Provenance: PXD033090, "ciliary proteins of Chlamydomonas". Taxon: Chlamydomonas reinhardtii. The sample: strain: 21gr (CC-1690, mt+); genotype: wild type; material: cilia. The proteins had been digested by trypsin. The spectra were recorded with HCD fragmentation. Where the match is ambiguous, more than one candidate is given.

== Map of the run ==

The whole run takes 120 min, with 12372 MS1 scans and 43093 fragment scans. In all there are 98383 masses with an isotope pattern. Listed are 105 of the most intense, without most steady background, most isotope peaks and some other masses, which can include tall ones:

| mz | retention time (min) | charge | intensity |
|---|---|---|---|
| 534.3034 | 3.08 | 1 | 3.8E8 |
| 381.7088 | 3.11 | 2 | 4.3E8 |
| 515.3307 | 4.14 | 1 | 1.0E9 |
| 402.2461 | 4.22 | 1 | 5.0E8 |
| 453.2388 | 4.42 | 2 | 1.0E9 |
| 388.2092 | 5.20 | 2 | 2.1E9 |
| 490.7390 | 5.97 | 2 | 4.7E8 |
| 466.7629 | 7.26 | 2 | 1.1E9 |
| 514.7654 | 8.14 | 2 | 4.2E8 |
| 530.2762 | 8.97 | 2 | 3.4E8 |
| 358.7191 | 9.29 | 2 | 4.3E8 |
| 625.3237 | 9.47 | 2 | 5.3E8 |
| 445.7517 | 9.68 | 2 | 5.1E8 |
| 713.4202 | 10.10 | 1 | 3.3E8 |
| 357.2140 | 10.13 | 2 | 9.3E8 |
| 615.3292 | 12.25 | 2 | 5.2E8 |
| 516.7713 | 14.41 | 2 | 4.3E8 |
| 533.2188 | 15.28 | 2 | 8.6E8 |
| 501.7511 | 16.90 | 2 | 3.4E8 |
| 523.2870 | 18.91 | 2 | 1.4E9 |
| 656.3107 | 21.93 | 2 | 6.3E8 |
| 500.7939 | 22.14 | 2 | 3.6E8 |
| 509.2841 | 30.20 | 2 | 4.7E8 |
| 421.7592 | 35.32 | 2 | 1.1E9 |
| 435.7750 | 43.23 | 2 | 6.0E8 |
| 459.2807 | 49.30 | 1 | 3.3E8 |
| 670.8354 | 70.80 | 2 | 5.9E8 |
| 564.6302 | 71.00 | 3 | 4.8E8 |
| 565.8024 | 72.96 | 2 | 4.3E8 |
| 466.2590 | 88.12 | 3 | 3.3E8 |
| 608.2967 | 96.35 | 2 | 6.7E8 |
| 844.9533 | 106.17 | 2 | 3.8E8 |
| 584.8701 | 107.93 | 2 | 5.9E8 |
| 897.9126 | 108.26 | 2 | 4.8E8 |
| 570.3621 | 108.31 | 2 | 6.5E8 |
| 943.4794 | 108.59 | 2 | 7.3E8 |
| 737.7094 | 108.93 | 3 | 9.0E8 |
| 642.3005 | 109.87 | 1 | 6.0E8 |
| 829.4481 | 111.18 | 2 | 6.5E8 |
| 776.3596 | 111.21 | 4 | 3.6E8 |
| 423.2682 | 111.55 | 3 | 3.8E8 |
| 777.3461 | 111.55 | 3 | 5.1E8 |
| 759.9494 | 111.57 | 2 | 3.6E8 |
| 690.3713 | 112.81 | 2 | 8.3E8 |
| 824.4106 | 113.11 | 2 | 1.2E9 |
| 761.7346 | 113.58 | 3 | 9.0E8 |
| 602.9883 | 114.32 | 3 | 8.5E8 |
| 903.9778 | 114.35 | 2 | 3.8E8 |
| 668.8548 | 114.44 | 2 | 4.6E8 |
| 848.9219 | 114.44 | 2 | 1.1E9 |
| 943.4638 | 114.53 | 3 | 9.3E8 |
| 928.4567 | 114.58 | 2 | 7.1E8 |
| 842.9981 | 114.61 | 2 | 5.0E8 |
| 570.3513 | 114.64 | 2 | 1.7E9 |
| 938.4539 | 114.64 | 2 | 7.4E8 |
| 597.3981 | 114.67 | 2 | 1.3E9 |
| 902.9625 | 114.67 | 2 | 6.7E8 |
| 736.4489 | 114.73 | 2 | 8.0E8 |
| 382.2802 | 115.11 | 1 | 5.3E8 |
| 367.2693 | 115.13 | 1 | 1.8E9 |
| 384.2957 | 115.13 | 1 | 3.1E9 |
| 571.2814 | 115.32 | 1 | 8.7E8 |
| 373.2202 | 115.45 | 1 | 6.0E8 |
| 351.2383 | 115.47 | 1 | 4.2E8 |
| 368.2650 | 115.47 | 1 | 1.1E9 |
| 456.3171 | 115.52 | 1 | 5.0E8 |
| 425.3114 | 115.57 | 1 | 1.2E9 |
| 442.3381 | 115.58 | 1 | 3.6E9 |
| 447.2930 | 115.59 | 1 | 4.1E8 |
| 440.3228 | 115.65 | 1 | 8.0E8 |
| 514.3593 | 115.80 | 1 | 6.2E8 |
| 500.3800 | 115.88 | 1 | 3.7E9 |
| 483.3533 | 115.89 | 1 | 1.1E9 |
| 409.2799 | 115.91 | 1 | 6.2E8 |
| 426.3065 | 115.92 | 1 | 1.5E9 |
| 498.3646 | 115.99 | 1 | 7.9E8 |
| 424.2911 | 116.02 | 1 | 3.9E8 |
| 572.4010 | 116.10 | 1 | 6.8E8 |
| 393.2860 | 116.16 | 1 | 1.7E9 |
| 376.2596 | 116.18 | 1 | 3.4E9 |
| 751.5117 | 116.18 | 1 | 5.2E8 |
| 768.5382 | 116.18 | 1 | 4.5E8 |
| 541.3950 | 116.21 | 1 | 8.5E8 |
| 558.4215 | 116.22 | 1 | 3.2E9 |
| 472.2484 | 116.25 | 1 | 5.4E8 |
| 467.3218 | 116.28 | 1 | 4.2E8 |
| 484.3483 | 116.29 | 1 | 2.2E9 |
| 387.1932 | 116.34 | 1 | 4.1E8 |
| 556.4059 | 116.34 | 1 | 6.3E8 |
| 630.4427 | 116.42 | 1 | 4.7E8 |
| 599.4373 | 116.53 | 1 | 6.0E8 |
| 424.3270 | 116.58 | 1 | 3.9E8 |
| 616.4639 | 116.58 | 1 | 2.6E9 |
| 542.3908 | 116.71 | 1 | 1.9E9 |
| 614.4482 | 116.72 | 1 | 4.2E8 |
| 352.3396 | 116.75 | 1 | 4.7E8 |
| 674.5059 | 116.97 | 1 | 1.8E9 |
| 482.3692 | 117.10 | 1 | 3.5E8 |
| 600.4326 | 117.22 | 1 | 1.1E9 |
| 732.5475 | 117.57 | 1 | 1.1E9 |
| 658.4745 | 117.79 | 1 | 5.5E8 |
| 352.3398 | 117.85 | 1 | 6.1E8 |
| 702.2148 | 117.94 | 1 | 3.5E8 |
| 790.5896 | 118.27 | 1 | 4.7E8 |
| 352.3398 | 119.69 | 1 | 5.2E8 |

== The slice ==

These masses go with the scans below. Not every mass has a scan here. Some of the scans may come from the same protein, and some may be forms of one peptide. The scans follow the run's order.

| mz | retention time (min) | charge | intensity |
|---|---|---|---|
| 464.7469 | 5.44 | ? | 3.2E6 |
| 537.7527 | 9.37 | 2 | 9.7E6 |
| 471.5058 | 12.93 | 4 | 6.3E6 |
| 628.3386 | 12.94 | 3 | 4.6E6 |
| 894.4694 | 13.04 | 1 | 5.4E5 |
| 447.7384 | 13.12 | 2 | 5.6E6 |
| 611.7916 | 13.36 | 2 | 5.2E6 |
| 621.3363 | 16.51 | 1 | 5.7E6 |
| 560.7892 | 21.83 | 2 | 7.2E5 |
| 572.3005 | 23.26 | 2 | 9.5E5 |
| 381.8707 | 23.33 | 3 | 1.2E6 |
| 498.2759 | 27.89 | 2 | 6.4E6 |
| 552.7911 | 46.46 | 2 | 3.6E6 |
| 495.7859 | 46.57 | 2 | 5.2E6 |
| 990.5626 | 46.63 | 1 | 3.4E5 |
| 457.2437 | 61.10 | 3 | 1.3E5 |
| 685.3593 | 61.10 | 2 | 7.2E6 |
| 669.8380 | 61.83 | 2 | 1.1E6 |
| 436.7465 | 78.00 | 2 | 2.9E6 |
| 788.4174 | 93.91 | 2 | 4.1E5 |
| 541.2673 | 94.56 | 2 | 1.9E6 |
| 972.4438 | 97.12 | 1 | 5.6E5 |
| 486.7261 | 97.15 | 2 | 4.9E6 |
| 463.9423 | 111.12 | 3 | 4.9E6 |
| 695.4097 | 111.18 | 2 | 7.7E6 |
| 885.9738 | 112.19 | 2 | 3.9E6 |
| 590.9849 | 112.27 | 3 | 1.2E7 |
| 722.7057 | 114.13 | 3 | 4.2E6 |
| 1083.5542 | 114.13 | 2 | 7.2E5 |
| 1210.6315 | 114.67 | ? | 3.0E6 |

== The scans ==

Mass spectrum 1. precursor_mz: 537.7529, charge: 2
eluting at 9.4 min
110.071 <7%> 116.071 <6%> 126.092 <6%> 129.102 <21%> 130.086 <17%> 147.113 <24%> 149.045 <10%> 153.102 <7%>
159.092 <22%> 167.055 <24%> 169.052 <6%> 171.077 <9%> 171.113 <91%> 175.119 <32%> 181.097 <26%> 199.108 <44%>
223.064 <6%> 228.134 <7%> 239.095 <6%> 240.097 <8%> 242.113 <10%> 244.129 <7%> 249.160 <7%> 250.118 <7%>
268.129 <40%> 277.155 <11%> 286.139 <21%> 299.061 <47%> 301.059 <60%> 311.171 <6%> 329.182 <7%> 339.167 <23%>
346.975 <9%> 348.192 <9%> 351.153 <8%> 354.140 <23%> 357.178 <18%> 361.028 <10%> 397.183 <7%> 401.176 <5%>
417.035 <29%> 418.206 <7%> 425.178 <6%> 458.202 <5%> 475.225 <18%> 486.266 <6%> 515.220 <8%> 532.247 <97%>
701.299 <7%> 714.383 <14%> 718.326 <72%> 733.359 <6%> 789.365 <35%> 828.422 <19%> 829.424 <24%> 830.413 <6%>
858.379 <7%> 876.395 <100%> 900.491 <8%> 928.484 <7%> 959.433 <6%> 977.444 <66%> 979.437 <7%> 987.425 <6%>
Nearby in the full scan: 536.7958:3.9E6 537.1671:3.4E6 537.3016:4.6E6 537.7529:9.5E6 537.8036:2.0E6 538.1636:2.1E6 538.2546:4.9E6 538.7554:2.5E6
Candidates:
1) PTSAWGGGGER, secure, 99%
Assignments: imm(W) at 159.092 | a2 at 171.113 | y1 at 175.119 | b2-H2O at 181.097 | b2 at 199.108 | b3-H2O at 268.129 | b3 at 286.139 | a4 at 329.182 | b4-H2O at 339.167 | y7-NH3^2+ at 351.153 | b4 at 357.178 | y4-NH3 at 401.176 | y4 at 418.206 | y5-NH3 at 458.202 | y5 at 475.225 | y6-NH3 at 515.220 | y6 at 532.247 | y7-NH3 at 701.299 | y7 at 718.326 | y8 at 789.365 | y9-H2O at 858.379 | y9 at 876.395 | y10-H2O at 959.433 | y10 at 977.444

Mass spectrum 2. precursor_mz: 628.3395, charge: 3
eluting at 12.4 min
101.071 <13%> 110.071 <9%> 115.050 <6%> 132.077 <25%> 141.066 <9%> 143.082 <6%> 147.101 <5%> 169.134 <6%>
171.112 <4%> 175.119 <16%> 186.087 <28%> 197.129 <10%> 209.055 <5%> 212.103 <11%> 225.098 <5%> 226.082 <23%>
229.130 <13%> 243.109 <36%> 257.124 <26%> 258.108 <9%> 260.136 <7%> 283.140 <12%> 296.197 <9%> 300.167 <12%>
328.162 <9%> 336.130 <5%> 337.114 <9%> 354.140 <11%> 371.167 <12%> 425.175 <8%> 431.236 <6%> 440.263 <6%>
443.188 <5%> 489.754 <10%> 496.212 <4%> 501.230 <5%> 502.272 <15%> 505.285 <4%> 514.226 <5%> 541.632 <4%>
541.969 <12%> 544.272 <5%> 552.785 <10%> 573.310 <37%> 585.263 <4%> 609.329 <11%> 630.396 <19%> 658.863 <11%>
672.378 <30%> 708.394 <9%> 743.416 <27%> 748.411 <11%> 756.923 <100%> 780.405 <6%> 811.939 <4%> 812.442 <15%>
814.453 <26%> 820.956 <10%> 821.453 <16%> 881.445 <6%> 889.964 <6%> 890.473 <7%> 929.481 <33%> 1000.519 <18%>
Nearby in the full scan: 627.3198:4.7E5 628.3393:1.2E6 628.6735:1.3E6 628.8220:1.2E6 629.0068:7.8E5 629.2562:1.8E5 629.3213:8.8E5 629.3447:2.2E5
Candidates:
1) NQQPVVIHQENRPAPR, secure, 99%
Assignments: imm(Q) at 101.071 | imm(H) at 110.071 | y1 at 175.119 | b2-H2O at 225.098 | b2-NH3 at 226.082 | b2 at 243.109 | int(PVV) at 296.197 | b3-NH3 at 354.140 | b3 at 371.167 | y4 at 440.263 | y9-NH3^2+ at 544.272 | y9^2+ at 552.785 | y10^2+ at 609.329 | y11^2+ at 658.863 | y12^2+ at 708.394 | y13-NH3^2+ at 748.411 | y13^2+ at 756.923 | y14-NH3^2+ at 812.442 | y14^2+ at 820.956 | y14^2+ iso1 at 821.453
Apparently also in the isolation window: GGAAADAAVAAQQR (2+, m/z 628.82): b2 at 115.050 | b3 at 186.087 | b4 at 257.124 | b5 at 328.162 | y3 at 431.236 | b6 at 443.188 | y4 at 502.272 | b7 at 514.226 | y5 at 573.310 | b8 at 585.263 | y6 at 672.378 | y7 at 743.416 | y8 at 814.453 | y9 at 929.481 | y10 at 1000.519

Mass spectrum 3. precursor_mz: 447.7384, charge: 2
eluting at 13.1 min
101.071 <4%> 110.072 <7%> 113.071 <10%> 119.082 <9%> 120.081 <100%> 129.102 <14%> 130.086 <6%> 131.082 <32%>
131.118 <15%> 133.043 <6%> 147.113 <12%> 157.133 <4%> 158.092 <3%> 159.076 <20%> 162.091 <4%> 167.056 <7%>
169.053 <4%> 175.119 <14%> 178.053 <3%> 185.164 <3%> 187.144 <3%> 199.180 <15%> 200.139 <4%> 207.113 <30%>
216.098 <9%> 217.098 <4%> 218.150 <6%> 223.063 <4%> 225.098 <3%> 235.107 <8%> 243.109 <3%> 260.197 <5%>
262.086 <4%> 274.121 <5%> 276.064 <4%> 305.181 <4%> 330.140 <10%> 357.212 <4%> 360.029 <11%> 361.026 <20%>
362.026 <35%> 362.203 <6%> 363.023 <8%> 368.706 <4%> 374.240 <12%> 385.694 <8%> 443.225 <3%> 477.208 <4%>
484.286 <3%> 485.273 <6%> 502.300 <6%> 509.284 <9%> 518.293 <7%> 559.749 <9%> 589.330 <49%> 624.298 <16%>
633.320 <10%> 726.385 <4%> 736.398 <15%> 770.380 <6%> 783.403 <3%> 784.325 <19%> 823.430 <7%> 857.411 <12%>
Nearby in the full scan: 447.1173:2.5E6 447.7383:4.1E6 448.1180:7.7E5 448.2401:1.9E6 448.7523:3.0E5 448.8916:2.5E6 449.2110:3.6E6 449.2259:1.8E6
Candidates:
1) ASFSQNLK, secure, 99%
Assignments: imm(Q) at 101.071 | imm(F) at 120.081 | y1-H2O at 129.102 | y1-NH3 at 130.086 | a2 at 131.082 | y1 at 147.113 | b2 at 159.076 | int(SF-CO) at 207.113 | int(SQ) at 216.098 | int(SF-H2O) at 217.098 | int(SF) at 235.107 | int(QN) at 243.109 | y2 at 260.197 | int(SQN) at 330.140 | y3-NH3 at 357.212 | y6^2+ at 368.706 | y3 at 374.240 | int(SQNL) at 443.225 | int(FSQN) at 477.208 | y4-H2O at 484.286 | y4-NH3 at 485.273 | y4 at 502.300 | y5 at 589.330 | y6 at 736.398 | y7 at 823.430

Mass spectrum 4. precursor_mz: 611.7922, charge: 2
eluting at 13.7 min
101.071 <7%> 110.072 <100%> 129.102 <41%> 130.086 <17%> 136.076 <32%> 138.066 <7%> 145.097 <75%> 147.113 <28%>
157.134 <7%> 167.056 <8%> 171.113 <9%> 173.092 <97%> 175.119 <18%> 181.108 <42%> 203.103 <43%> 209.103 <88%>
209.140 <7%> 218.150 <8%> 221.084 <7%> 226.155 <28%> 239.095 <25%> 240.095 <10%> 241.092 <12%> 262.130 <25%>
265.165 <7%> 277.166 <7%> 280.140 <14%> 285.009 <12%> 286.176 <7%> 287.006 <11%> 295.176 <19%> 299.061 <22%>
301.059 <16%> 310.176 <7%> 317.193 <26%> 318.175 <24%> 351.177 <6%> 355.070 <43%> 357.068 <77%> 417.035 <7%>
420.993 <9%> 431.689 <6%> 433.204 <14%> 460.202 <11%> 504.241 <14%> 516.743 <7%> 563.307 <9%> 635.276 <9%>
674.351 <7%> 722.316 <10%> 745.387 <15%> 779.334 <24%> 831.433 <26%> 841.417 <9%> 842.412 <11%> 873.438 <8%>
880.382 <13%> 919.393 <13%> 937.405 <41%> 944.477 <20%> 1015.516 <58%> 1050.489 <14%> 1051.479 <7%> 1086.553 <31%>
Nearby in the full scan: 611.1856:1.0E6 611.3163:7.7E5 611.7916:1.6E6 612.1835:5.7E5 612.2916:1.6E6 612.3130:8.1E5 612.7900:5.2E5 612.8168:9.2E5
Candidates:
1) TALGTGSMADGNK, secure, 99%
Assignments: y1-H2O at 129.102 | y1-NH3 at 130.086 | a2 at 145.097 | y1 at 147.113 | b2 at 173.092 | b3 at 286.176 | y3 at 318.175 | y9-H2O^2+ at 431.689 | y4 at 433.204 | y10-H2O^2+ at 460.202 | y5 at 504.241 | y11-H2O^2+ at 516.743 | y6 at 635.276 | y7 at 722.316 | y8 at 779.334 | y9 at 880.382 | y10-H2O at 919.393 | y10 at 937.405 | y11 at 1050.489
Apparently also in the isolation window: HAAAQALEDAAR (2+, m/z 612.32): y1 at 175.119 | b2 at 209.103 | b3 at 280.140 | y3 at 317.193 | b4 at 351.177 | y6 at 674.351 | y7 at 745.387 | y8 at 873.438 | y9 at 944.477 | y10 at 1015.516 | y11 at 1086.553

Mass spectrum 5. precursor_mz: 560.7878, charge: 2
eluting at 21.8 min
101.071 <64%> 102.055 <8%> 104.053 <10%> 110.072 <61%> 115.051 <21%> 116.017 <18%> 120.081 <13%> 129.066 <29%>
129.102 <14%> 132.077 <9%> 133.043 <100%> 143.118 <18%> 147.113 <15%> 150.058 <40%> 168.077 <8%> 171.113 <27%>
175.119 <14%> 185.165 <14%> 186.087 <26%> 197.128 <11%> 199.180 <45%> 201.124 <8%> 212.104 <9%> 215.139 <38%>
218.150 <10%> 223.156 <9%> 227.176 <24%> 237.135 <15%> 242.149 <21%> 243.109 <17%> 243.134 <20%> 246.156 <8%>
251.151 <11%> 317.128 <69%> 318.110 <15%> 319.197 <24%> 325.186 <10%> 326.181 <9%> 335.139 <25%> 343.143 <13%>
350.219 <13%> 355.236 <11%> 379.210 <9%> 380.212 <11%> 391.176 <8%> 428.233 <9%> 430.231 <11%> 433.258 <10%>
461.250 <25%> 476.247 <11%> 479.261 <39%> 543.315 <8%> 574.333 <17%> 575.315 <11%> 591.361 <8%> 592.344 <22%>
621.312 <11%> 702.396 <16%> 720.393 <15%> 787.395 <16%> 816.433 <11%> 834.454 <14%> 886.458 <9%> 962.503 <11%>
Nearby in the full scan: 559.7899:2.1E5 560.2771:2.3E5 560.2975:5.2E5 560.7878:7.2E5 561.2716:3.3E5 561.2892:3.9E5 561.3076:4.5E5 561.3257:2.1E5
Candidates:
1) VAVEM(+15.99)VTEAR, probable, 90%
Assignments: imm(E) at 102.055 | imm(M) at 104.053 | a2 at 143.118 | b2 at 171.113 | y1 at 175.119 | y2 at 246.156 | y4 at 476.247 | y5 at 575.315 | y7-CH4SO at 787.395 | y8-CH4SO at 886.458

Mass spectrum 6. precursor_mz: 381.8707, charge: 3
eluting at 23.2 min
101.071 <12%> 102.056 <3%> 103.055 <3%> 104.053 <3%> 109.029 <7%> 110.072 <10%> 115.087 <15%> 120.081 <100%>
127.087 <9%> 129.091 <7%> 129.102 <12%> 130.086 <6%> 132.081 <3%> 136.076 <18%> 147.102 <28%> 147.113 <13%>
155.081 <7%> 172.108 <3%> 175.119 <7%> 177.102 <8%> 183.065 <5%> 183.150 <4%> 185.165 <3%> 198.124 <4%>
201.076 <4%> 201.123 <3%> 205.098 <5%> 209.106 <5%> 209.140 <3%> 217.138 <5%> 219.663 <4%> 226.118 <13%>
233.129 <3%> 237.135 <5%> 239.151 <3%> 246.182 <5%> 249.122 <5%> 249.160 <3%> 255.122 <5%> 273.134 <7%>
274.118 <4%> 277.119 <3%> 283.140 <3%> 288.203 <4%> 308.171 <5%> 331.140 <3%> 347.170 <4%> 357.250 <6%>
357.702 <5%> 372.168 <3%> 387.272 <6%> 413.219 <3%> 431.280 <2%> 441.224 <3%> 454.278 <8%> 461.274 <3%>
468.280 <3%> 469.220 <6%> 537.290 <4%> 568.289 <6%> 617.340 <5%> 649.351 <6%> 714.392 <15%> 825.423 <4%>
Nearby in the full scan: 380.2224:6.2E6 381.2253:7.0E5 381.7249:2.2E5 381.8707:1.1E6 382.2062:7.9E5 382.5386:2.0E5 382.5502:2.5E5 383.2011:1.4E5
Candidates:
1) FGPQPYAHVK, secure, 99%
Assignments: imm(Q) at 101.071 | imm(H) at 110.072 | imm(F) at 120.081 | int(GP-CO) at 127.087 | y1-H2O at 129.102 | y1-NH3 at 130.086 | imm(Y) at 136.076 | y1 at 147.113 | int(GP) at 155.081 | a2 at 177.102 | int(PQ-CO) at 198.124 | b2 at 205.098 | int(AH) at 209.106 | int(HV-CO) at 209.140 | int(PQ) at 226.118 | int(HV) at 237.135 | y2 at 246.182 | int(GPQ) at 283.140 | int(AHV) at 308.171 | y6^2+ at 357.702 | int(YAH) at 372.168 | y7-NH3^2+ at 413.219 | y4 at 454.278 | int(PYAH) at 469.220 | int(PYAHV) at 568.289 | y5 at 617.340 | y6 at 714.392 | y7-NH3 at 825.423

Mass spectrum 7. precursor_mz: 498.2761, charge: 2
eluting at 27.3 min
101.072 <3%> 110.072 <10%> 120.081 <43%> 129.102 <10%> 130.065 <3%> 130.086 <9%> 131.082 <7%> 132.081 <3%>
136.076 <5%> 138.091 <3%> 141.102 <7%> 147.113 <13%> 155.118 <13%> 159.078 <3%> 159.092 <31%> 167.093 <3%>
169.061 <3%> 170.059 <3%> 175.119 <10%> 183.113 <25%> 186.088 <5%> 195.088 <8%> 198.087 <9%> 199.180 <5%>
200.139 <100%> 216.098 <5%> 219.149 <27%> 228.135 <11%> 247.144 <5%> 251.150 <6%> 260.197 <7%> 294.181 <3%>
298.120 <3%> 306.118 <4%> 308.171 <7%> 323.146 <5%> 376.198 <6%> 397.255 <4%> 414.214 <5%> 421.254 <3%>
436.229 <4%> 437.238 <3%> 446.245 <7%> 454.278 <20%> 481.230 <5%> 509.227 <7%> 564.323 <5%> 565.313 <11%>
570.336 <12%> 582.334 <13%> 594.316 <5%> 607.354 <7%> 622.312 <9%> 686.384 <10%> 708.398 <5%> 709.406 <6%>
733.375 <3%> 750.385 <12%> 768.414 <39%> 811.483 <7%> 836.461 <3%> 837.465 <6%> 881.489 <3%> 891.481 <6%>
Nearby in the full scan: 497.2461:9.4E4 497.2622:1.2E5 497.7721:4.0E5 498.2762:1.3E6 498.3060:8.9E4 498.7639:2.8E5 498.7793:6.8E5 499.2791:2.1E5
Candidates:
1) NLWQGHLK, secure, 99%
Assignments: imm(Q) at 101.072 | imm(H) at 110.072 | y1-H2O at 129.102 | y1-NH3 at 130.086 | y1 at 147.113 | imm(W) at 159.092 | int(GH-CO) at 167.093 | int(QG) at 186.088 | int(GH) at 195.088 | a2 at 200.139 | b2 at 228.135 | int(HL) at 251.150 | y2 at 260.197 | int(GHL) at 308.171 | int(QGH) at 323.146 | y6-NH3^2+ at 376.198 | y3 at 397.255 | b3 at 414.214 | int(QGHL) at 436.229 | y4 at 454.278 | int(WQGH) at 509.227 | y5-NH3 at 565.313 | y5 at 582.334 | y6 at 768.414

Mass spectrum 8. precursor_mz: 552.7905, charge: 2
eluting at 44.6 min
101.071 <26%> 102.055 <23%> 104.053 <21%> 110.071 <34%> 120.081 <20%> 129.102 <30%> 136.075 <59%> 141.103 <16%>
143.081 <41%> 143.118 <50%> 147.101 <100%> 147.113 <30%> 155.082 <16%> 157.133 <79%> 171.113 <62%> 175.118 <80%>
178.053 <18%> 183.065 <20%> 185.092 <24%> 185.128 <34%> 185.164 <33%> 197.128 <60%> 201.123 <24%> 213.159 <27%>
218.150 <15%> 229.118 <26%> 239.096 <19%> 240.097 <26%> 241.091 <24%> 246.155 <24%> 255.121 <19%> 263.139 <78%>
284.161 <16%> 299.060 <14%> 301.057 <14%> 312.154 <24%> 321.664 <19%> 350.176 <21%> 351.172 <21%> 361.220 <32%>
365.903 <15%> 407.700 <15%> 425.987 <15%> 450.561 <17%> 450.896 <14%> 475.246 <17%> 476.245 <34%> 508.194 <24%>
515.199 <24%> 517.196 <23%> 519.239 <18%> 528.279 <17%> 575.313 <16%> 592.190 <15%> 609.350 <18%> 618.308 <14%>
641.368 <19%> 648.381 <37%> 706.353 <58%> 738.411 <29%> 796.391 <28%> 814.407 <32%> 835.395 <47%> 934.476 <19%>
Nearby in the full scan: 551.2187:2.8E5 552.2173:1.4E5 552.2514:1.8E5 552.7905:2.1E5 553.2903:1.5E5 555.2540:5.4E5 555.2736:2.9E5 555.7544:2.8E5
Against scan 5, this peptide measures about 15.99 Da lighter. The peaks in common include scan 5's b2, y1, y2, y4 and y5.
Candidates:
1) VAVEMVTEAR, secure, 99%
Assignments: imm(E) at 102.055 | imm(M) at 104.053 | a2 at 143.118 | b2 at 171.113 | y1 at 175.118 | y2 at 246.155 | y4 at 476.245 | y5 at 575.313 | y6 at 706.353 | y7 at 835.395

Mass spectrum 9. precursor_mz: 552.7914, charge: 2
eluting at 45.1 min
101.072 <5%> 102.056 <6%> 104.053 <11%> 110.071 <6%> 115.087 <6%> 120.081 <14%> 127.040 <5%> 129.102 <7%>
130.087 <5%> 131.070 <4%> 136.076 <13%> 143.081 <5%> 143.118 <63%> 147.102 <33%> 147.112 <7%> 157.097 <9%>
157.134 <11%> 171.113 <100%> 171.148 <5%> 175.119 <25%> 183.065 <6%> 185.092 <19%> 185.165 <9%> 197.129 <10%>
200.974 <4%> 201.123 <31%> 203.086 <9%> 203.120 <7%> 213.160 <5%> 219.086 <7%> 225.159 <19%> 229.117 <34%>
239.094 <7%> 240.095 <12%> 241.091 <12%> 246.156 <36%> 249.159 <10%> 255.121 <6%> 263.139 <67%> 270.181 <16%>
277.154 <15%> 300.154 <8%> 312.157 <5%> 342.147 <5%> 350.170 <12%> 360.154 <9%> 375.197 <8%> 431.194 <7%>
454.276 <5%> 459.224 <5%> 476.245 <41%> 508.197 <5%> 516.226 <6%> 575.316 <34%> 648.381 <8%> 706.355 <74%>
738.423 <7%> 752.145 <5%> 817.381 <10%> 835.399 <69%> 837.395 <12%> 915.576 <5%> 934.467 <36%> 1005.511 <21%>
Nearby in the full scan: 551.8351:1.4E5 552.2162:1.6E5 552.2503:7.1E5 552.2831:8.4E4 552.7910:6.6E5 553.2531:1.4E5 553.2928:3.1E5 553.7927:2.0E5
The same precursor as scan 8. The peaks in common include that scan's b2, y1, y2, y4, y5, y6 and y7.
Candidates:
1) VAVEMVTEAR, secure, 99%
Assignments: imm(E) at 102.056 | imm(M) at 104.053 | a2 at 143.118 | b2 at 171.113 | y1 at 175.119 | int(VT) at 201.123 | int(VE) at 229.117 | y2 at 246.156 | b3 at 270.181 | int(AVE) at 300.154 | y3 at 375.197 | int(AVEM) at 431.194 | y4-NH3 at 459.224 | y4 at 476.245 | y5 at 575.316 | y6 at 706.355 | y7-H2O at 817.381 | y7 at 835.399 | y8 at 934.467 | y9 at 1005.511

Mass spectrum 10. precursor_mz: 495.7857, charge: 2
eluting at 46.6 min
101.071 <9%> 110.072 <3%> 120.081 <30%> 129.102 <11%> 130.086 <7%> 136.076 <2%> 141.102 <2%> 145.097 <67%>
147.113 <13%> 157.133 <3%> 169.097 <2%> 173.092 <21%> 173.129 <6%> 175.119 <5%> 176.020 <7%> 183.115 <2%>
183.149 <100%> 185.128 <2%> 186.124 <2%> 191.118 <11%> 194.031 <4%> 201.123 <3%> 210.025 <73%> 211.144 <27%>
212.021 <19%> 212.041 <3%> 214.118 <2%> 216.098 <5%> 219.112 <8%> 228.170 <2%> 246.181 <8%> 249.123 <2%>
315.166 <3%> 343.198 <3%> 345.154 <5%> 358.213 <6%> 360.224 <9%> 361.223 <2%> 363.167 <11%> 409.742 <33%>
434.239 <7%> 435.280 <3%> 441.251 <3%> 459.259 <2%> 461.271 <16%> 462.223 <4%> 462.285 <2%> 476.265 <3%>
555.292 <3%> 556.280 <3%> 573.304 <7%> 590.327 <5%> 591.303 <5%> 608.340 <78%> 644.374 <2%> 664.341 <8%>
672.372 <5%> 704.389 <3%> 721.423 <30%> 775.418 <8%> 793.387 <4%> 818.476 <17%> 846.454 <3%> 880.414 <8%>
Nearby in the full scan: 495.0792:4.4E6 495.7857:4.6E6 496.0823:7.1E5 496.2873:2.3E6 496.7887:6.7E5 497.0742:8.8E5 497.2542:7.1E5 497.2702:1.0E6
Candidates:
1) TAPIFTNVK, secure, 99%
Assignments: imm(F) at 120.081 | y1-H2O at 129.102 | y1-NH3 at 130.086 | int(AP-CO) at 141.102 | a2 at 145.097 | y1 at 147.113 | int(AP) at 169.097 | b2 at 173.092 | int(PI-CO) at 183.149 | int(NV-CO) at 186.124 | int(PI) at 211.144 | int(NV) at 214.118 | int(TN) at 216.098 | y2-H2O at 228.170 | y2 at 246.181 | int(FT) at 249.123 | int(TNV) at 315.166 | y3-NH3 at 343.198 | int(FTN-H2O) at 345.154 | int(PIF) at 358.213 | y3 at 360.224 | int(FTN) at 363.167 | y7^2+ at 409.742 | int(PIFT) at 459.259 | y4 at 461.271 | int(PIFTN) at 573.304 | y5-H2O at 590.327 | y5 at 608.340 | int(PIFTNV) at 672.372 | y6 at 721.423 | y7 at 818.476

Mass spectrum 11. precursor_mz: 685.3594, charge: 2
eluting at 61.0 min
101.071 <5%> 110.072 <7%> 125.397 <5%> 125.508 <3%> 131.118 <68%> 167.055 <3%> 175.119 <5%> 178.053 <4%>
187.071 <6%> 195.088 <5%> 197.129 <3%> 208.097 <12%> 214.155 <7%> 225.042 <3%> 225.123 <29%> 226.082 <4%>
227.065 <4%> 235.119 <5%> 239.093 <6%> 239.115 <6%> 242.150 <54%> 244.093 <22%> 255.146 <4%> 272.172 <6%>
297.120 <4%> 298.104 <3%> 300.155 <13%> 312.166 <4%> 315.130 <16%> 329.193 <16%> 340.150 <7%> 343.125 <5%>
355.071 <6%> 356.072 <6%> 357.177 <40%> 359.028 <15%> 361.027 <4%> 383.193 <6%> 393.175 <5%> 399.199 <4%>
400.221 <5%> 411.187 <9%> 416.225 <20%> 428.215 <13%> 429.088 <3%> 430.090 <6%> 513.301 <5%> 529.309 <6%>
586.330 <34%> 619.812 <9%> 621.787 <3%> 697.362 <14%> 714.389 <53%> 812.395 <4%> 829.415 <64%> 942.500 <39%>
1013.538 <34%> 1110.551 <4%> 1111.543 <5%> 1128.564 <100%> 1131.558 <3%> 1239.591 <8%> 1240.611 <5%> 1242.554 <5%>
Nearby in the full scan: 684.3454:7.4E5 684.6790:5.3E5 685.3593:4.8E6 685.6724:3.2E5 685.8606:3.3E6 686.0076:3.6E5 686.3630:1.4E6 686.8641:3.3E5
Candidates:
1) LQDALDQGLSGPR, secure, 99%
Assignments: imm(Q) at 101.071 | y1 at 175.119 | int(DA) at 187.071 | a2 at 214.155 | b2-NH3 at 225.123 | b2 at 242.150 | int(QD) at 244.093 | y2-NH3 at 255.146 | y2 at 272.172 | int(DAL) at 300.155 | y3-NH3 at 312.166 | int(QDA) at 315.130 | y3 at 329.193 | b3-NH3 at 340.150 | b3 at 357.177 | y4-NH3 at 399.199 | a4 at 400.221 | b4-NH3 at 411.187 | y4 at 416.225 | b4 at 428.215 | y5 at 529.309 | y6 at 586.330 | y12-H2O^2+ at 619.812 | y7-NH3 at 697.362 | y7 at 714.389 | y8-NH3 at 812.395 | y8 at 829.415 | y9 at 942.500 | y10 at 1013.538 | y11-H2O at 1110.551 | y11-NH3 at 1111.543 | y11 at 1128.564 | y12-NH3 at 1239.591

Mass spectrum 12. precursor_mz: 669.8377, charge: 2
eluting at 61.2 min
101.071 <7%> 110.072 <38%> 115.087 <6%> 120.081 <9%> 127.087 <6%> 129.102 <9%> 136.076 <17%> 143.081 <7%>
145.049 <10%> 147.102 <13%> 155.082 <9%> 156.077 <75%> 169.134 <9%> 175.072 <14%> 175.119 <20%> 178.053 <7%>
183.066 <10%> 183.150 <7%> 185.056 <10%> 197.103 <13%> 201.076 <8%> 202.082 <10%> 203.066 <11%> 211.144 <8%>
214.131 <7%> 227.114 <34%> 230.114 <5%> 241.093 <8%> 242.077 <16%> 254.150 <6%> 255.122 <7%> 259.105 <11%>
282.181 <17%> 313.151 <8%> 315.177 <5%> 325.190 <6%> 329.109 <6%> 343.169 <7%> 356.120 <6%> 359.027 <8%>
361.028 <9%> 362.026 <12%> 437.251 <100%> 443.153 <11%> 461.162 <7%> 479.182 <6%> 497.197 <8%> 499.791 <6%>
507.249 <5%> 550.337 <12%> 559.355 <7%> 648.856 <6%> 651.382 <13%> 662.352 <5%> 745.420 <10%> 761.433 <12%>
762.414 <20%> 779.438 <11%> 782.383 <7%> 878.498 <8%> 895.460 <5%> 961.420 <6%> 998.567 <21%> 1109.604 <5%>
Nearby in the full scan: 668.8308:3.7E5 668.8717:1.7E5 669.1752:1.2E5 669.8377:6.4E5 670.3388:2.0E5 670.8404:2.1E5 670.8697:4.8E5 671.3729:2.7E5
Candidates:
1) DSGNSVQTLPLAH, secure, 99%
Assignments: imm(Q) at 101.071 | imm(H) at 110.072 | y1 at 156.077 | a2 at 175.072 | int(LP-CO) at 183.150 | b2-H2O at 185.056 | int(NS) at 202.082 | b2 at 203.066 | int(LP) at 211.144 | y2 at 227.114 | int(QT) at 230.114 | int(SGN-H2O) at 241.093 | b3-H2O at 242.077 | int(SGN) at 259.105 | int(PLA) at 282.181 | b4-H2O at 356.120 | y4 at 437.251 | b5-H2O at 443.153 | b5 at 461.162 | y5 at 550.337 | y6 at 651.382 | y7-H2O at 761.433 | y7-NH3 at 762.414 | y7 at 779.438

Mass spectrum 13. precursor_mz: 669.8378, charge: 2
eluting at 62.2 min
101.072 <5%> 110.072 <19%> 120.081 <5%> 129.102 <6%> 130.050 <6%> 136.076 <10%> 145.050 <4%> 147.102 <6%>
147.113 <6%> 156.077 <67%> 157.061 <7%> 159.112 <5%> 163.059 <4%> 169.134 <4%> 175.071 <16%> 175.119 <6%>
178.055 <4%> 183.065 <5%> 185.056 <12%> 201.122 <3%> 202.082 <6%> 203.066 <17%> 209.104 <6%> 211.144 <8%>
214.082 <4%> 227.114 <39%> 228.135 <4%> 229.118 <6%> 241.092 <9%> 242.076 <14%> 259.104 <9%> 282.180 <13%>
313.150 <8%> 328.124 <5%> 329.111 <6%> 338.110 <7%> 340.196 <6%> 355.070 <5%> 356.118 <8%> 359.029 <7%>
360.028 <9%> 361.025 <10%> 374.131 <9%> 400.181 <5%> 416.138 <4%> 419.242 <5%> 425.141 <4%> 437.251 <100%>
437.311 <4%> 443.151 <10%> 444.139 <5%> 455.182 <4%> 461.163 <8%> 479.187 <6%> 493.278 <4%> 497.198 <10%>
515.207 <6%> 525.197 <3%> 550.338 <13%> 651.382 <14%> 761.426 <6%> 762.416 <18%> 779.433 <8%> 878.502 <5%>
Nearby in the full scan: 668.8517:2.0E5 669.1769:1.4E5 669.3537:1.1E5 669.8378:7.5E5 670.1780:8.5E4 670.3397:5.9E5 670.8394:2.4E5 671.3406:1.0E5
The same precursor as scan 12. The peaks in common include that scan's b2, b5, y1, y2, y4, y5, y6 and y7.
Candidates:
1) DSGNSVQTLPLAH, secure, 99%
Assignments: imm(Q) at 101.072 | imm(H) at 110.072 | y1 at 156.077 | a2 at 175.071 | b2-H2O at 185.056 | int(NS) at 202.082 | b2 at 203.066 | y2-H2O at 209.104 | int(LP) at 211.144 | y2 at 227.114 | int(VQ) at 228.135 | int(SGN-H2O) at 241.092 | b3-H2O at 242.076 | int(SGN) at 259.104 | int(PLA) at 282.180 | y3 at 340.196 | b4-H2O at 356.118 | b4 at 374.131 | y4-H2O at 419.242 | y4 at 437.251 | b5-H2O at 443.151 | b5-NH3 at 444.139 | b5 at 461.163 | y5 at 550.338 | y6 at 651.382 | y7-H2O at 761.426 | y7-NH3 at 762.416 | y7 at 779.433 | y8 at 878.502

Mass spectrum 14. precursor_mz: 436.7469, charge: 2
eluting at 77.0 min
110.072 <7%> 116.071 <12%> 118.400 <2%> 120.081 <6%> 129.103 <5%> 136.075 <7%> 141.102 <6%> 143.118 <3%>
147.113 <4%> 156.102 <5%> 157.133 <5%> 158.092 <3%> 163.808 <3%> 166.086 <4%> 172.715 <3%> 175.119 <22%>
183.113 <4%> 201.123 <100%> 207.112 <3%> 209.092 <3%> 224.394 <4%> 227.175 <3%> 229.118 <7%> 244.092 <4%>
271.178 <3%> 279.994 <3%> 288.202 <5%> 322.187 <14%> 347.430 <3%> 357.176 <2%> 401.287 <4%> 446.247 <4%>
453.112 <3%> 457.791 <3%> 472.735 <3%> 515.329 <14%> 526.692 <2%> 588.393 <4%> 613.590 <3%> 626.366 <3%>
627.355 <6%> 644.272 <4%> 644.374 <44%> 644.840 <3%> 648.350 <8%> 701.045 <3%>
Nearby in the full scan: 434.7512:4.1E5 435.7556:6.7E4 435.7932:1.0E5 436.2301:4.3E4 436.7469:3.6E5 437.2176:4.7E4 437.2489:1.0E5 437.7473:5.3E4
Candidates:
1) DIENLLR, secure, 98%
Assignments: y1-NH3 at 158.092 | y1 at 175.119 | a2 at 201.123 | int(LL) at 227.175 | b2 at 229.118 | int(EN) at 244.092 | y2-NH3 at 271.178 | y2 at 288.202 | int(IEN) at 357.176 | y3 at 401.287 | y4 at 515.329 | y5-H2O at 626.366 | y5 at 644.374

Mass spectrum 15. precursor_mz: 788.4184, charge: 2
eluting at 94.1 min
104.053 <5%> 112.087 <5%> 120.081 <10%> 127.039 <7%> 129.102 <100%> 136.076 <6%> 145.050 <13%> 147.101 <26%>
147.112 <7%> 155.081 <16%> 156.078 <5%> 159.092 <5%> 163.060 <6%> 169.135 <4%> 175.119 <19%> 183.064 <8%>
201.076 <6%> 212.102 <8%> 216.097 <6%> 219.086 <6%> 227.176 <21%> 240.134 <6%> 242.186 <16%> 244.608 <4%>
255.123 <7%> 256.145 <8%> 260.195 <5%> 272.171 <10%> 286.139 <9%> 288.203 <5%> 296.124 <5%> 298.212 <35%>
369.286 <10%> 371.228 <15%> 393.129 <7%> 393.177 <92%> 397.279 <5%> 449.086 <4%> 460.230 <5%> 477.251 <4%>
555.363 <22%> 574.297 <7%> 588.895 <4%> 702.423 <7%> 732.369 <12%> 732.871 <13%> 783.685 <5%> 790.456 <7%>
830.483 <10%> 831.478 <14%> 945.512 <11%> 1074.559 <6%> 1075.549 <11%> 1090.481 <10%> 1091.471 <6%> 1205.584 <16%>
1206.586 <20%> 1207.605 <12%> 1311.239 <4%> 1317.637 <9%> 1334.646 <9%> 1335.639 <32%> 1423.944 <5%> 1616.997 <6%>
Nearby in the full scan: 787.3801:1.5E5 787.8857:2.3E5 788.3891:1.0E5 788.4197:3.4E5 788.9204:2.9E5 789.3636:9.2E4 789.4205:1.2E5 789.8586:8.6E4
Candidates:
1) LKEMEDQFPAVIR, secure, 99%
Assignments: imm(M) at 104.053 | imm(R-NH3) at 112.087 | imm(F) at 120.081 | y1 at 175.119 | b2 at 242.186 | y2 at 288.203 | b3 at 371.228 | y5 at 555.363 | y6 at 702.423 | y7 at 830.483 | y8 at 945.512 | y9 at 1074.559 | y10 at 1205.584 | y10 iso1 at 1206.586 | y11-NH3 at 1317.637 | y11 at 1334.646

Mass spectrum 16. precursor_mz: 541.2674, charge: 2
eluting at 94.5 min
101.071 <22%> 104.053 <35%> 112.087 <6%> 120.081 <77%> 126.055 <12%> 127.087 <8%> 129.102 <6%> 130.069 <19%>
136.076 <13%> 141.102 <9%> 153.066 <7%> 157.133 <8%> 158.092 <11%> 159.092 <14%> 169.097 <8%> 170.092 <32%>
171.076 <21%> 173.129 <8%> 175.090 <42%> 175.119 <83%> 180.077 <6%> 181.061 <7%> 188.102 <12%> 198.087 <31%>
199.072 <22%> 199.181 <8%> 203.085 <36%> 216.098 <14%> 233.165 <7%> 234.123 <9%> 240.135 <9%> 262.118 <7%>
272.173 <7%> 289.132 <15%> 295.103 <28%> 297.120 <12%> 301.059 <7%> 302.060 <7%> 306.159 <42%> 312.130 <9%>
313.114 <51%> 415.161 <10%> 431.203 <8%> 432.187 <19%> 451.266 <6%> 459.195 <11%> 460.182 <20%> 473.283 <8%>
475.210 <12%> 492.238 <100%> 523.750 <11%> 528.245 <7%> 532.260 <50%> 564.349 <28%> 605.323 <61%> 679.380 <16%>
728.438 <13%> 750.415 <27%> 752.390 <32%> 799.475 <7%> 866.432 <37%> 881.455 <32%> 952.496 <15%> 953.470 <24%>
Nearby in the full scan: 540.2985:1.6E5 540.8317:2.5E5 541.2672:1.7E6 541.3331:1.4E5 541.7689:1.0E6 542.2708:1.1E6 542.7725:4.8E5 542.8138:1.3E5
Candidates:
1) QSNFLWMR, secure, 99%
Assignments: a1 at 101.071 | imm(M) at 104.053 | imm(R-NH3) at 112.087 | imm(F) at 120.081 | y1-NH3 at 158.092 | imm(W) at 159.092 | y1 at 175.119 | a2 at 188.102 | b2-H2O at 198.087 | b2-NH3 at 199.072 | b2 at 216.098 | int(NF-CO) at 234.123 | int(NF) at 262.118 | y2-NH3 at 289.132 | y2 at 306.159 | b3-H2O at 312.130 | b3-NH3 at 313.114 | b4-H2O at 459.195 | b4-NH3 at 460.182 | y3-NH3 at 475.210 | y3 at 492.238 | p-H2O^2+ at 532.260 | y4 at 605.323 | y5 at 752.390 | y6 at 866.432 | y7 at 953.470

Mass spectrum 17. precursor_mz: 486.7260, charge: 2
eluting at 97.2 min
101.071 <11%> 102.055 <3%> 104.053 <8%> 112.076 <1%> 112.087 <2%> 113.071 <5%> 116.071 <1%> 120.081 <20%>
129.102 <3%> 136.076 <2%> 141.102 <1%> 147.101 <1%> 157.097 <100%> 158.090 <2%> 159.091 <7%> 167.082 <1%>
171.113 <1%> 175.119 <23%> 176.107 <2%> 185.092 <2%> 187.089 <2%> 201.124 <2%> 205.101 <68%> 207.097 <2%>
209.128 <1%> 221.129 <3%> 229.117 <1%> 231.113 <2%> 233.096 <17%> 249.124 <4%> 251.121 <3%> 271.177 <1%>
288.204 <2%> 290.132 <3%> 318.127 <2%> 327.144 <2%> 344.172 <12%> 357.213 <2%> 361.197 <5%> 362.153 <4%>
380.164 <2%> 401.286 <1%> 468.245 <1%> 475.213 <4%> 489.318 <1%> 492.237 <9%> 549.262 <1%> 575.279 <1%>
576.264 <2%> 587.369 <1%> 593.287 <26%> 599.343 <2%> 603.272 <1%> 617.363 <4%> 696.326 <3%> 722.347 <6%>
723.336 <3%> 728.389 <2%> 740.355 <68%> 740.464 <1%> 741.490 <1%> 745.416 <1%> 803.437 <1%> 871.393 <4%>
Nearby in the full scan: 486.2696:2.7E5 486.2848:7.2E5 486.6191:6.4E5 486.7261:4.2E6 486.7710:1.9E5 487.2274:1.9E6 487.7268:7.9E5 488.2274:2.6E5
Candidates:
1) TMFTMWR, secure, 99%
Assignments: imm(M) at 104.053 | imm(R-NH3) at 112.087 | imm(F) at 120.081 | y1-NH3 at 158.090 | imm(W) at 159.091 | y1 at 175.119 | a2 at 205.101 | int(FT-CO) at 221.129 | int(FT-H2O) at 231.113 | b2 at 233.096 | int(FT) at 249.124 | int(MW-CO) at 290.132 | int(MW) at 318.127 | y2-NH3 at 344.172 | y2 at 361.197 | b3-H2O at 362.153 | b3 at 380.164 | y3-NH3 at 475.213 | y3 at 492.237 | y4-H2O at 575.279 | y4-NH3 at 576.264 | y4 at 593.287 | y5-H2O at 722.347 | y5-NH3 at 723.336 | y5 at 740.355 | y6 at 871.393
Apparently also in the isolation window: LKDLELQESLIR (3+, m/z 486.28): y2 at 288.204 | b3 at 357.213 | y3 at 401.286 | b5 at 599.343 | y5 at 617.363 | y6 at 745.416

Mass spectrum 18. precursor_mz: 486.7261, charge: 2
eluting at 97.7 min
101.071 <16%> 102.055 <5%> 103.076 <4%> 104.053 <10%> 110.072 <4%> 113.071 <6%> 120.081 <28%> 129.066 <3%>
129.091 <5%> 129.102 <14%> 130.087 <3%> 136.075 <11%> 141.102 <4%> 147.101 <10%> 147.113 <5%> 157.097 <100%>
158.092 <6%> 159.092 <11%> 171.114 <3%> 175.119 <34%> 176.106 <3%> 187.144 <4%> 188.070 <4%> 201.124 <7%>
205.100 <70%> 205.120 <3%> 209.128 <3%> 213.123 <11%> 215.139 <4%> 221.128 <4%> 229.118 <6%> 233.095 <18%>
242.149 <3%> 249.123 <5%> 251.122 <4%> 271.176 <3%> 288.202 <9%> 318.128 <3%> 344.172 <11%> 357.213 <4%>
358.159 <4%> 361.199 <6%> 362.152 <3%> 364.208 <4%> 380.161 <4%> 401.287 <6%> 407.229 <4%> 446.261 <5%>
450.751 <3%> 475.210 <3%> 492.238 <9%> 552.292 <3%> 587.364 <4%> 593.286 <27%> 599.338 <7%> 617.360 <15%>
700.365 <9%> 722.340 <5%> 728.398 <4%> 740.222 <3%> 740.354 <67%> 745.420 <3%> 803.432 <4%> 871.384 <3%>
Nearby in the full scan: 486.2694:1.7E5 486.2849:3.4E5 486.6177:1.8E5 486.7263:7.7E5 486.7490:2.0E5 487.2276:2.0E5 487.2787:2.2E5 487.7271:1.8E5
Same precursor as scan 17. Recurring here: that scan's b2, b3, y1, y2, y3, y4 and y5.
Candidates:
1) TMFTMWR, secure, 99%
Assignments: imm(M) at 104.053 | imm(F) at 120.081 | y1-NH3 at 158.092 | imm(W) at 159.092 | y1 at 175.119 | a2 at 205.100 | int(FT-CO) at 221.128 | b2 at 233.095 | int(FT) at 249.123 | int(MW) at 318.128 | y2-NH3 at 344.172 | y2 at 361.199 | b3-H2O at 362.152 | b3 at 380.161 | y3-NH3 at 475.210 | y3 at 492.238 | y4 at 593.286 | y5-H2O at 722.340 | y5 at 740.354
Apparently also in the isolation window: LKDLELQESLIR (3+, m/z 486.28): y2 at 288.202 | b3 at 357.213 | y3 at 401.287 | b5 at 599.338 | y5 at 617.360 | y6 at 745.420

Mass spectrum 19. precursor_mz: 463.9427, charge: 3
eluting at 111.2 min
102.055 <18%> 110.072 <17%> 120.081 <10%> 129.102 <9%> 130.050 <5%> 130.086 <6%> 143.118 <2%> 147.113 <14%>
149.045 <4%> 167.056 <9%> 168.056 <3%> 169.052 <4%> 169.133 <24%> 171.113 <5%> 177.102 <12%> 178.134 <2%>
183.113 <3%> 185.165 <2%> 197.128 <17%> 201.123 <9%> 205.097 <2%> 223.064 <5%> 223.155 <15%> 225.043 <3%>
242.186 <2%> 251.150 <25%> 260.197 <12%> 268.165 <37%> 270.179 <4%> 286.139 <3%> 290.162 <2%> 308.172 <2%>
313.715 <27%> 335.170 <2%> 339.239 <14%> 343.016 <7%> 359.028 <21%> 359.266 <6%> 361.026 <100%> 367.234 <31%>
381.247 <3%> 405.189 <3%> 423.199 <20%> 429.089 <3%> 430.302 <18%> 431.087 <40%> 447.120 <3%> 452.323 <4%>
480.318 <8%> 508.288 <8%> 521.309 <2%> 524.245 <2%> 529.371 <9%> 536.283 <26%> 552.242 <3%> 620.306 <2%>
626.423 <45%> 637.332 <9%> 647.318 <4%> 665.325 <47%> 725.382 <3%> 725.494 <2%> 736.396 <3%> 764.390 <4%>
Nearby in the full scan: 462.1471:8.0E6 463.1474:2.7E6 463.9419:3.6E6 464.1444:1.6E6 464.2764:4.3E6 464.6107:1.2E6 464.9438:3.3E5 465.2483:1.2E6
Candidates:
1) HLGDLEVPVAVLK, secure, 99%
Assignments: imm(E) at 102.055 | imm(H) at 110.072 | y1-H2O at 129.102 | y1-NH3 at 130.086 | y1 at 147.113 | a2 at 223.155 | y2-H2O at 242.186 | b2 at 251.150 | y2 at 260.197 | int(PVA) at 268.165 | int(VAV) at 270.179 | int(LGD) at 286.139 | b3-H2O at 290.162 | b3 at 308.172 | y6^2+ at 313.715 | y3 at 359.266 | int(VPVA) at 367.234 | b4-H2O at 405.189 | b4 at 423.199 | y4 at 430.302 | int(PVAVL) at 480.318 | a5 at 508.288 | y5 at 529.371 | b5 at 536.283 | y6 at 626.423 | a6 at 637.332 | b6-H2O at 647.318 | b6 at 665.325 | y7 at 725.494 | a7 at 736.396 | b7 at 764.390

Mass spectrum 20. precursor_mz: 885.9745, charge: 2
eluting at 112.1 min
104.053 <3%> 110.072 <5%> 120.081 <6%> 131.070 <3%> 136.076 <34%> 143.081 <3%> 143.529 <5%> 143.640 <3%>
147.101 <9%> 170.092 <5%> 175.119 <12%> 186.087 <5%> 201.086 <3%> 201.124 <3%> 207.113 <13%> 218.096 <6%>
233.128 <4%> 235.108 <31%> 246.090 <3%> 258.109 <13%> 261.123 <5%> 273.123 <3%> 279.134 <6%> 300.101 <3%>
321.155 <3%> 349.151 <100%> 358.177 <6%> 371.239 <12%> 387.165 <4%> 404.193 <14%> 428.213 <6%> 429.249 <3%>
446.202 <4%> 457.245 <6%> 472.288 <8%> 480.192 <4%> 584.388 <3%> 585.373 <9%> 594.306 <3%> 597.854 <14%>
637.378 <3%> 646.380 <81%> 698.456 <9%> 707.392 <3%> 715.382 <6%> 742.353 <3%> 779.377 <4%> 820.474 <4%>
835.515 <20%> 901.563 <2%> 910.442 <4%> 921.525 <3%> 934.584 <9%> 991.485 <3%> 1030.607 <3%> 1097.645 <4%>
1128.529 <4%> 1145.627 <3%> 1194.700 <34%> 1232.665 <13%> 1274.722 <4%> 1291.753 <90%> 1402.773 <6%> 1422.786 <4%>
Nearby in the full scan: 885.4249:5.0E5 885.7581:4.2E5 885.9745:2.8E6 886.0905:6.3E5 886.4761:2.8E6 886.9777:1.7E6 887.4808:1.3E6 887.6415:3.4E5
Candidates:
1) YANMPPYVHLLTPVR, secure, 99%
Assignments: imm(M) at 104.053 | imm(H) at 110.072 | imm(Y) at 136.076 | y1 at 175.119 | int(AN) at 186.087 | a2 at 207.113 | int(NM-CO) at 218.096 | int(PY-CO) at 233.128 | b2 at 235.108 | int(NM) at 246.090 | int(PY) at 261.123 | a3 at 321.155 | b3 at 349.151 | int(PPY) at 358.177 | y3 at 371.239 | int(PPYV) at 457.245 | y4 at 472.288 | b4 at 480.192 | y5 at 585.373 | int(PPYVH) at 594.306 | y10^2+ at 597.854 | y11-H2O^2+ at 637.378 | y11^2+ at 646.380 | y6 at 698.456 | int(PPYVHL) at 707.392 | y7 at 835.515 | y8 at 934.584 | y9 at 1097.645 | y10 at 1194.700 | y11-NH3 at 1274.722 | y11 at 1291.753 | y12 at 1422.786

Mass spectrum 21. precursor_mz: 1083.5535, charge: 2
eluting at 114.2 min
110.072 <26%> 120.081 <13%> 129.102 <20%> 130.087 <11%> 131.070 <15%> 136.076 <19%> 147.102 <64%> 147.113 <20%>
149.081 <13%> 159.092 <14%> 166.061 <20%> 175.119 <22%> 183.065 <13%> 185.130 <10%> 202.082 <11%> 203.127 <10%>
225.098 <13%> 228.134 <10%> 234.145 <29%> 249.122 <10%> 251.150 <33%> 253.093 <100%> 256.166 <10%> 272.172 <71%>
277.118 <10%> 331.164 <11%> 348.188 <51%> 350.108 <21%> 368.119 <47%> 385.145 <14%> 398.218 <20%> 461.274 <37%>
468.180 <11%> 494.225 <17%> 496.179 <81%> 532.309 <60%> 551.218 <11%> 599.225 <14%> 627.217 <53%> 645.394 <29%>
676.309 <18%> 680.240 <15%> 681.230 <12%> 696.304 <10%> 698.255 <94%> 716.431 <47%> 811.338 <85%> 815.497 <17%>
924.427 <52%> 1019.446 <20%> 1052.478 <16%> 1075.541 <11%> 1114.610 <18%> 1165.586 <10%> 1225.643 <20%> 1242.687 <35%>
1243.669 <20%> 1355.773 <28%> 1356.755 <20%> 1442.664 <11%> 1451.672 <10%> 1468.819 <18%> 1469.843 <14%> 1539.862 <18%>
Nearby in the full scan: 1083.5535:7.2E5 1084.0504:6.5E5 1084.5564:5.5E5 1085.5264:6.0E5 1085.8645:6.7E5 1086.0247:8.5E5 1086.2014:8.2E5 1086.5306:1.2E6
Candidates:
1) DHDQMALIQNNAVALALNSK, secure, 99%
Assignments: imm(H) at 110.072 | y1-H2O at 129.102 | y1-NH3 at 130.087 | y1 at 147.113 | int(AL) at 185.130 | int(NS) at 202.082 | a2 at 225.098 | int(LN) at 228.134 | y2 at 234.145 | b2 at 253.093 | int(ALA) at 256.166 | y3-NH3 at 331.164 | y3 at 348.188 | b3-H2O at 350.108 | b3 at 368.119 | y4 at 461.274 | a4 at 468.180 | b4 at 496.179 | y5 at 532.309 | a5 at 599.225 | b5 at 627.217 | y6 at 645.394 | b12^2+ at 676.309 | b6-H2O at 680.240 | b6-NH3 at 681.230 | b6 at 698.255 | y7 at 716.431 | b7 at 811.338 | y8 at 815.497 | b8 at 924.427 | b9 at 1052.478 | y11 at 1114.610 | y12-NH3 at 1225.643 | y12 at 1242.687 | y13 at 1355.773

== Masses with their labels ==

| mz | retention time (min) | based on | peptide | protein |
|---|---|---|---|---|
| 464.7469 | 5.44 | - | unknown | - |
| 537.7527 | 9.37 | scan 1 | PTSAWGGGGER | Ion transport domain-containing protein (A0A2K3DA34) |
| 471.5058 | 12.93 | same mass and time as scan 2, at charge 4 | NQQPVVIHQENRPAPR | Ion transport domain-containing protein (A0A2K3DA34) |
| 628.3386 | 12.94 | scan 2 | NQQPVVIHQENRPAPR | Ion transport domain-containing protein (A0A2K3DA34) |
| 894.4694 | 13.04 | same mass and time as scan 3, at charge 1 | ASFSQNLK | Ion transport domain-containing protein (A0A2K3DA34) |
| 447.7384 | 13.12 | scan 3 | ASFSQNLK | Ion transport domain-containing protein (A0A2K3DA34) |
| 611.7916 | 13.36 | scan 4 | TALGTGSMADGNK | Ion transport domain-containing protein (A0A2K3DA34) |
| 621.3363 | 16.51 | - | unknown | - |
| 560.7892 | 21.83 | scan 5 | VAVEM(+15.99)VTEAR | Ion transport domain-containing protein (A0A2K3DA34) |
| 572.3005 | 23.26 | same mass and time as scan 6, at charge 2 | FGPQPYAHVK | Ion transport domain-containing protein (A0A2K3DA34) |
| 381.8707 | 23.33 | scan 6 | FGPQPYAHVK | Ion transport domain-containing protein (A0A2K3DA34) |
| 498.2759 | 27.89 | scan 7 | NLWQGHLK | Ion transport domain-containing protein (A0A2K3DA34) |
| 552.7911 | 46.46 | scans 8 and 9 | VAVEMVTEAR | Ion transport domain-containing protein (A0A2K3DA34) |
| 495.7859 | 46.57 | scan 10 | TAPIFTNVK | Ion transport domain-containing protein (A0A2K3DA34) |
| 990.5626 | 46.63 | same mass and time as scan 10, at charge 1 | TAPIFTNVK | Ion transport domain-containing protein (A0A2K3DA34) |
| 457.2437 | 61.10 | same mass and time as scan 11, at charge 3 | LQDALDQGLSGPR | Ion transport domain-containing protein (A0A2K3DA34) |
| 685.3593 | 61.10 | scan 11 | LQDALDQGLSGPR | Ion transport domain-containing protein (A0A2K3DA34) |
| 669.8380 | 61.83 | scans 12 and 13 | DSGNSVQTLPLAH | Ion transport domain-containing protein (A0A2K3DA34) |
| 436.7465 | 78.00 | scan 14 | DIENLLR | Ion transport domain-containing protein (A0A2K3DA34) |
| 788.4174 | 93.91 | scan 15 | LKEMEDQFPAVIR | Ion transport domain-containing protein (A0A2K3DA34) |
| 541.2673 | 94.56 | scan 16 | QSNFLWMR | Ion transport domain-containing protein (A0A2K3DA34) |
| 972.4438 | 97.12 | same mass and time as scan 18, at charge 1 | TMFTMWR | Ion transport domain-containing protein (A0A2K3DA34) |
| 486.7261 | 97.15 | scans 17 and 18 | TMFTMWR | Ion transport domain-containing protein (A0A2K3DA34) |
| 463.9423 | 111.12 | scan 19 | HLGDLEVPVAVLK | Ion transport domain-containing protein (A0A2K3DA34) |
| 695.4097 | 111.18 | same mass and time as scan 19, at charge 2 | HLGDLEVPVAVLK | Ion transport domain-containing protein (A0A2K3DA34) |
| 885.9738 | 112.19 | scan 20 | YANMPPYVHLLTPVR | Ion transport domain-containing protein (A0A2K3DA34) |
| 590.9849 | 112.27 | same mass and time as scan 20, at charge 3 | YANMPPYVHLLTPVR | Ion transport domain-containing protein (A0A2K3DA34) |
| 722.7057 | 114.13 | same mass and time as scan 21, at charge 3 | DHDQMALIQNNAVALALNSK | Ion transport domain-containing protein (A0A2K3DA34) |
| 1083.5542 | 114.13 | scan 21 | DHDQMALIQNNAVALALNSK | Ion transport domain-containing protein (A0A2K3DA34) |
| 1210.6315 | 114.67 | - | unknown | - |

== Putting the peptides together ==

- Scans 1, 2, 3, 4, 5, 6, 7, 8, 9, 10, 11, 12, 13, 14, 15, 16, 17, 18, 19, 20 and 21: 17 peptides of Ion transport domain-containing protein (CHLRE_10g434600v5, A0A2K3DA34). These scans cover residues 849-861, 1043-1050, 1132-1142, 1150-1162, 1203-1210, 1212-1241, 1292-1304, 1313-1329, 1335-1344, 1588-1594, 1675-1689, 1713-1725, 1773-1785 and 1810-1832 of its 1857 residues.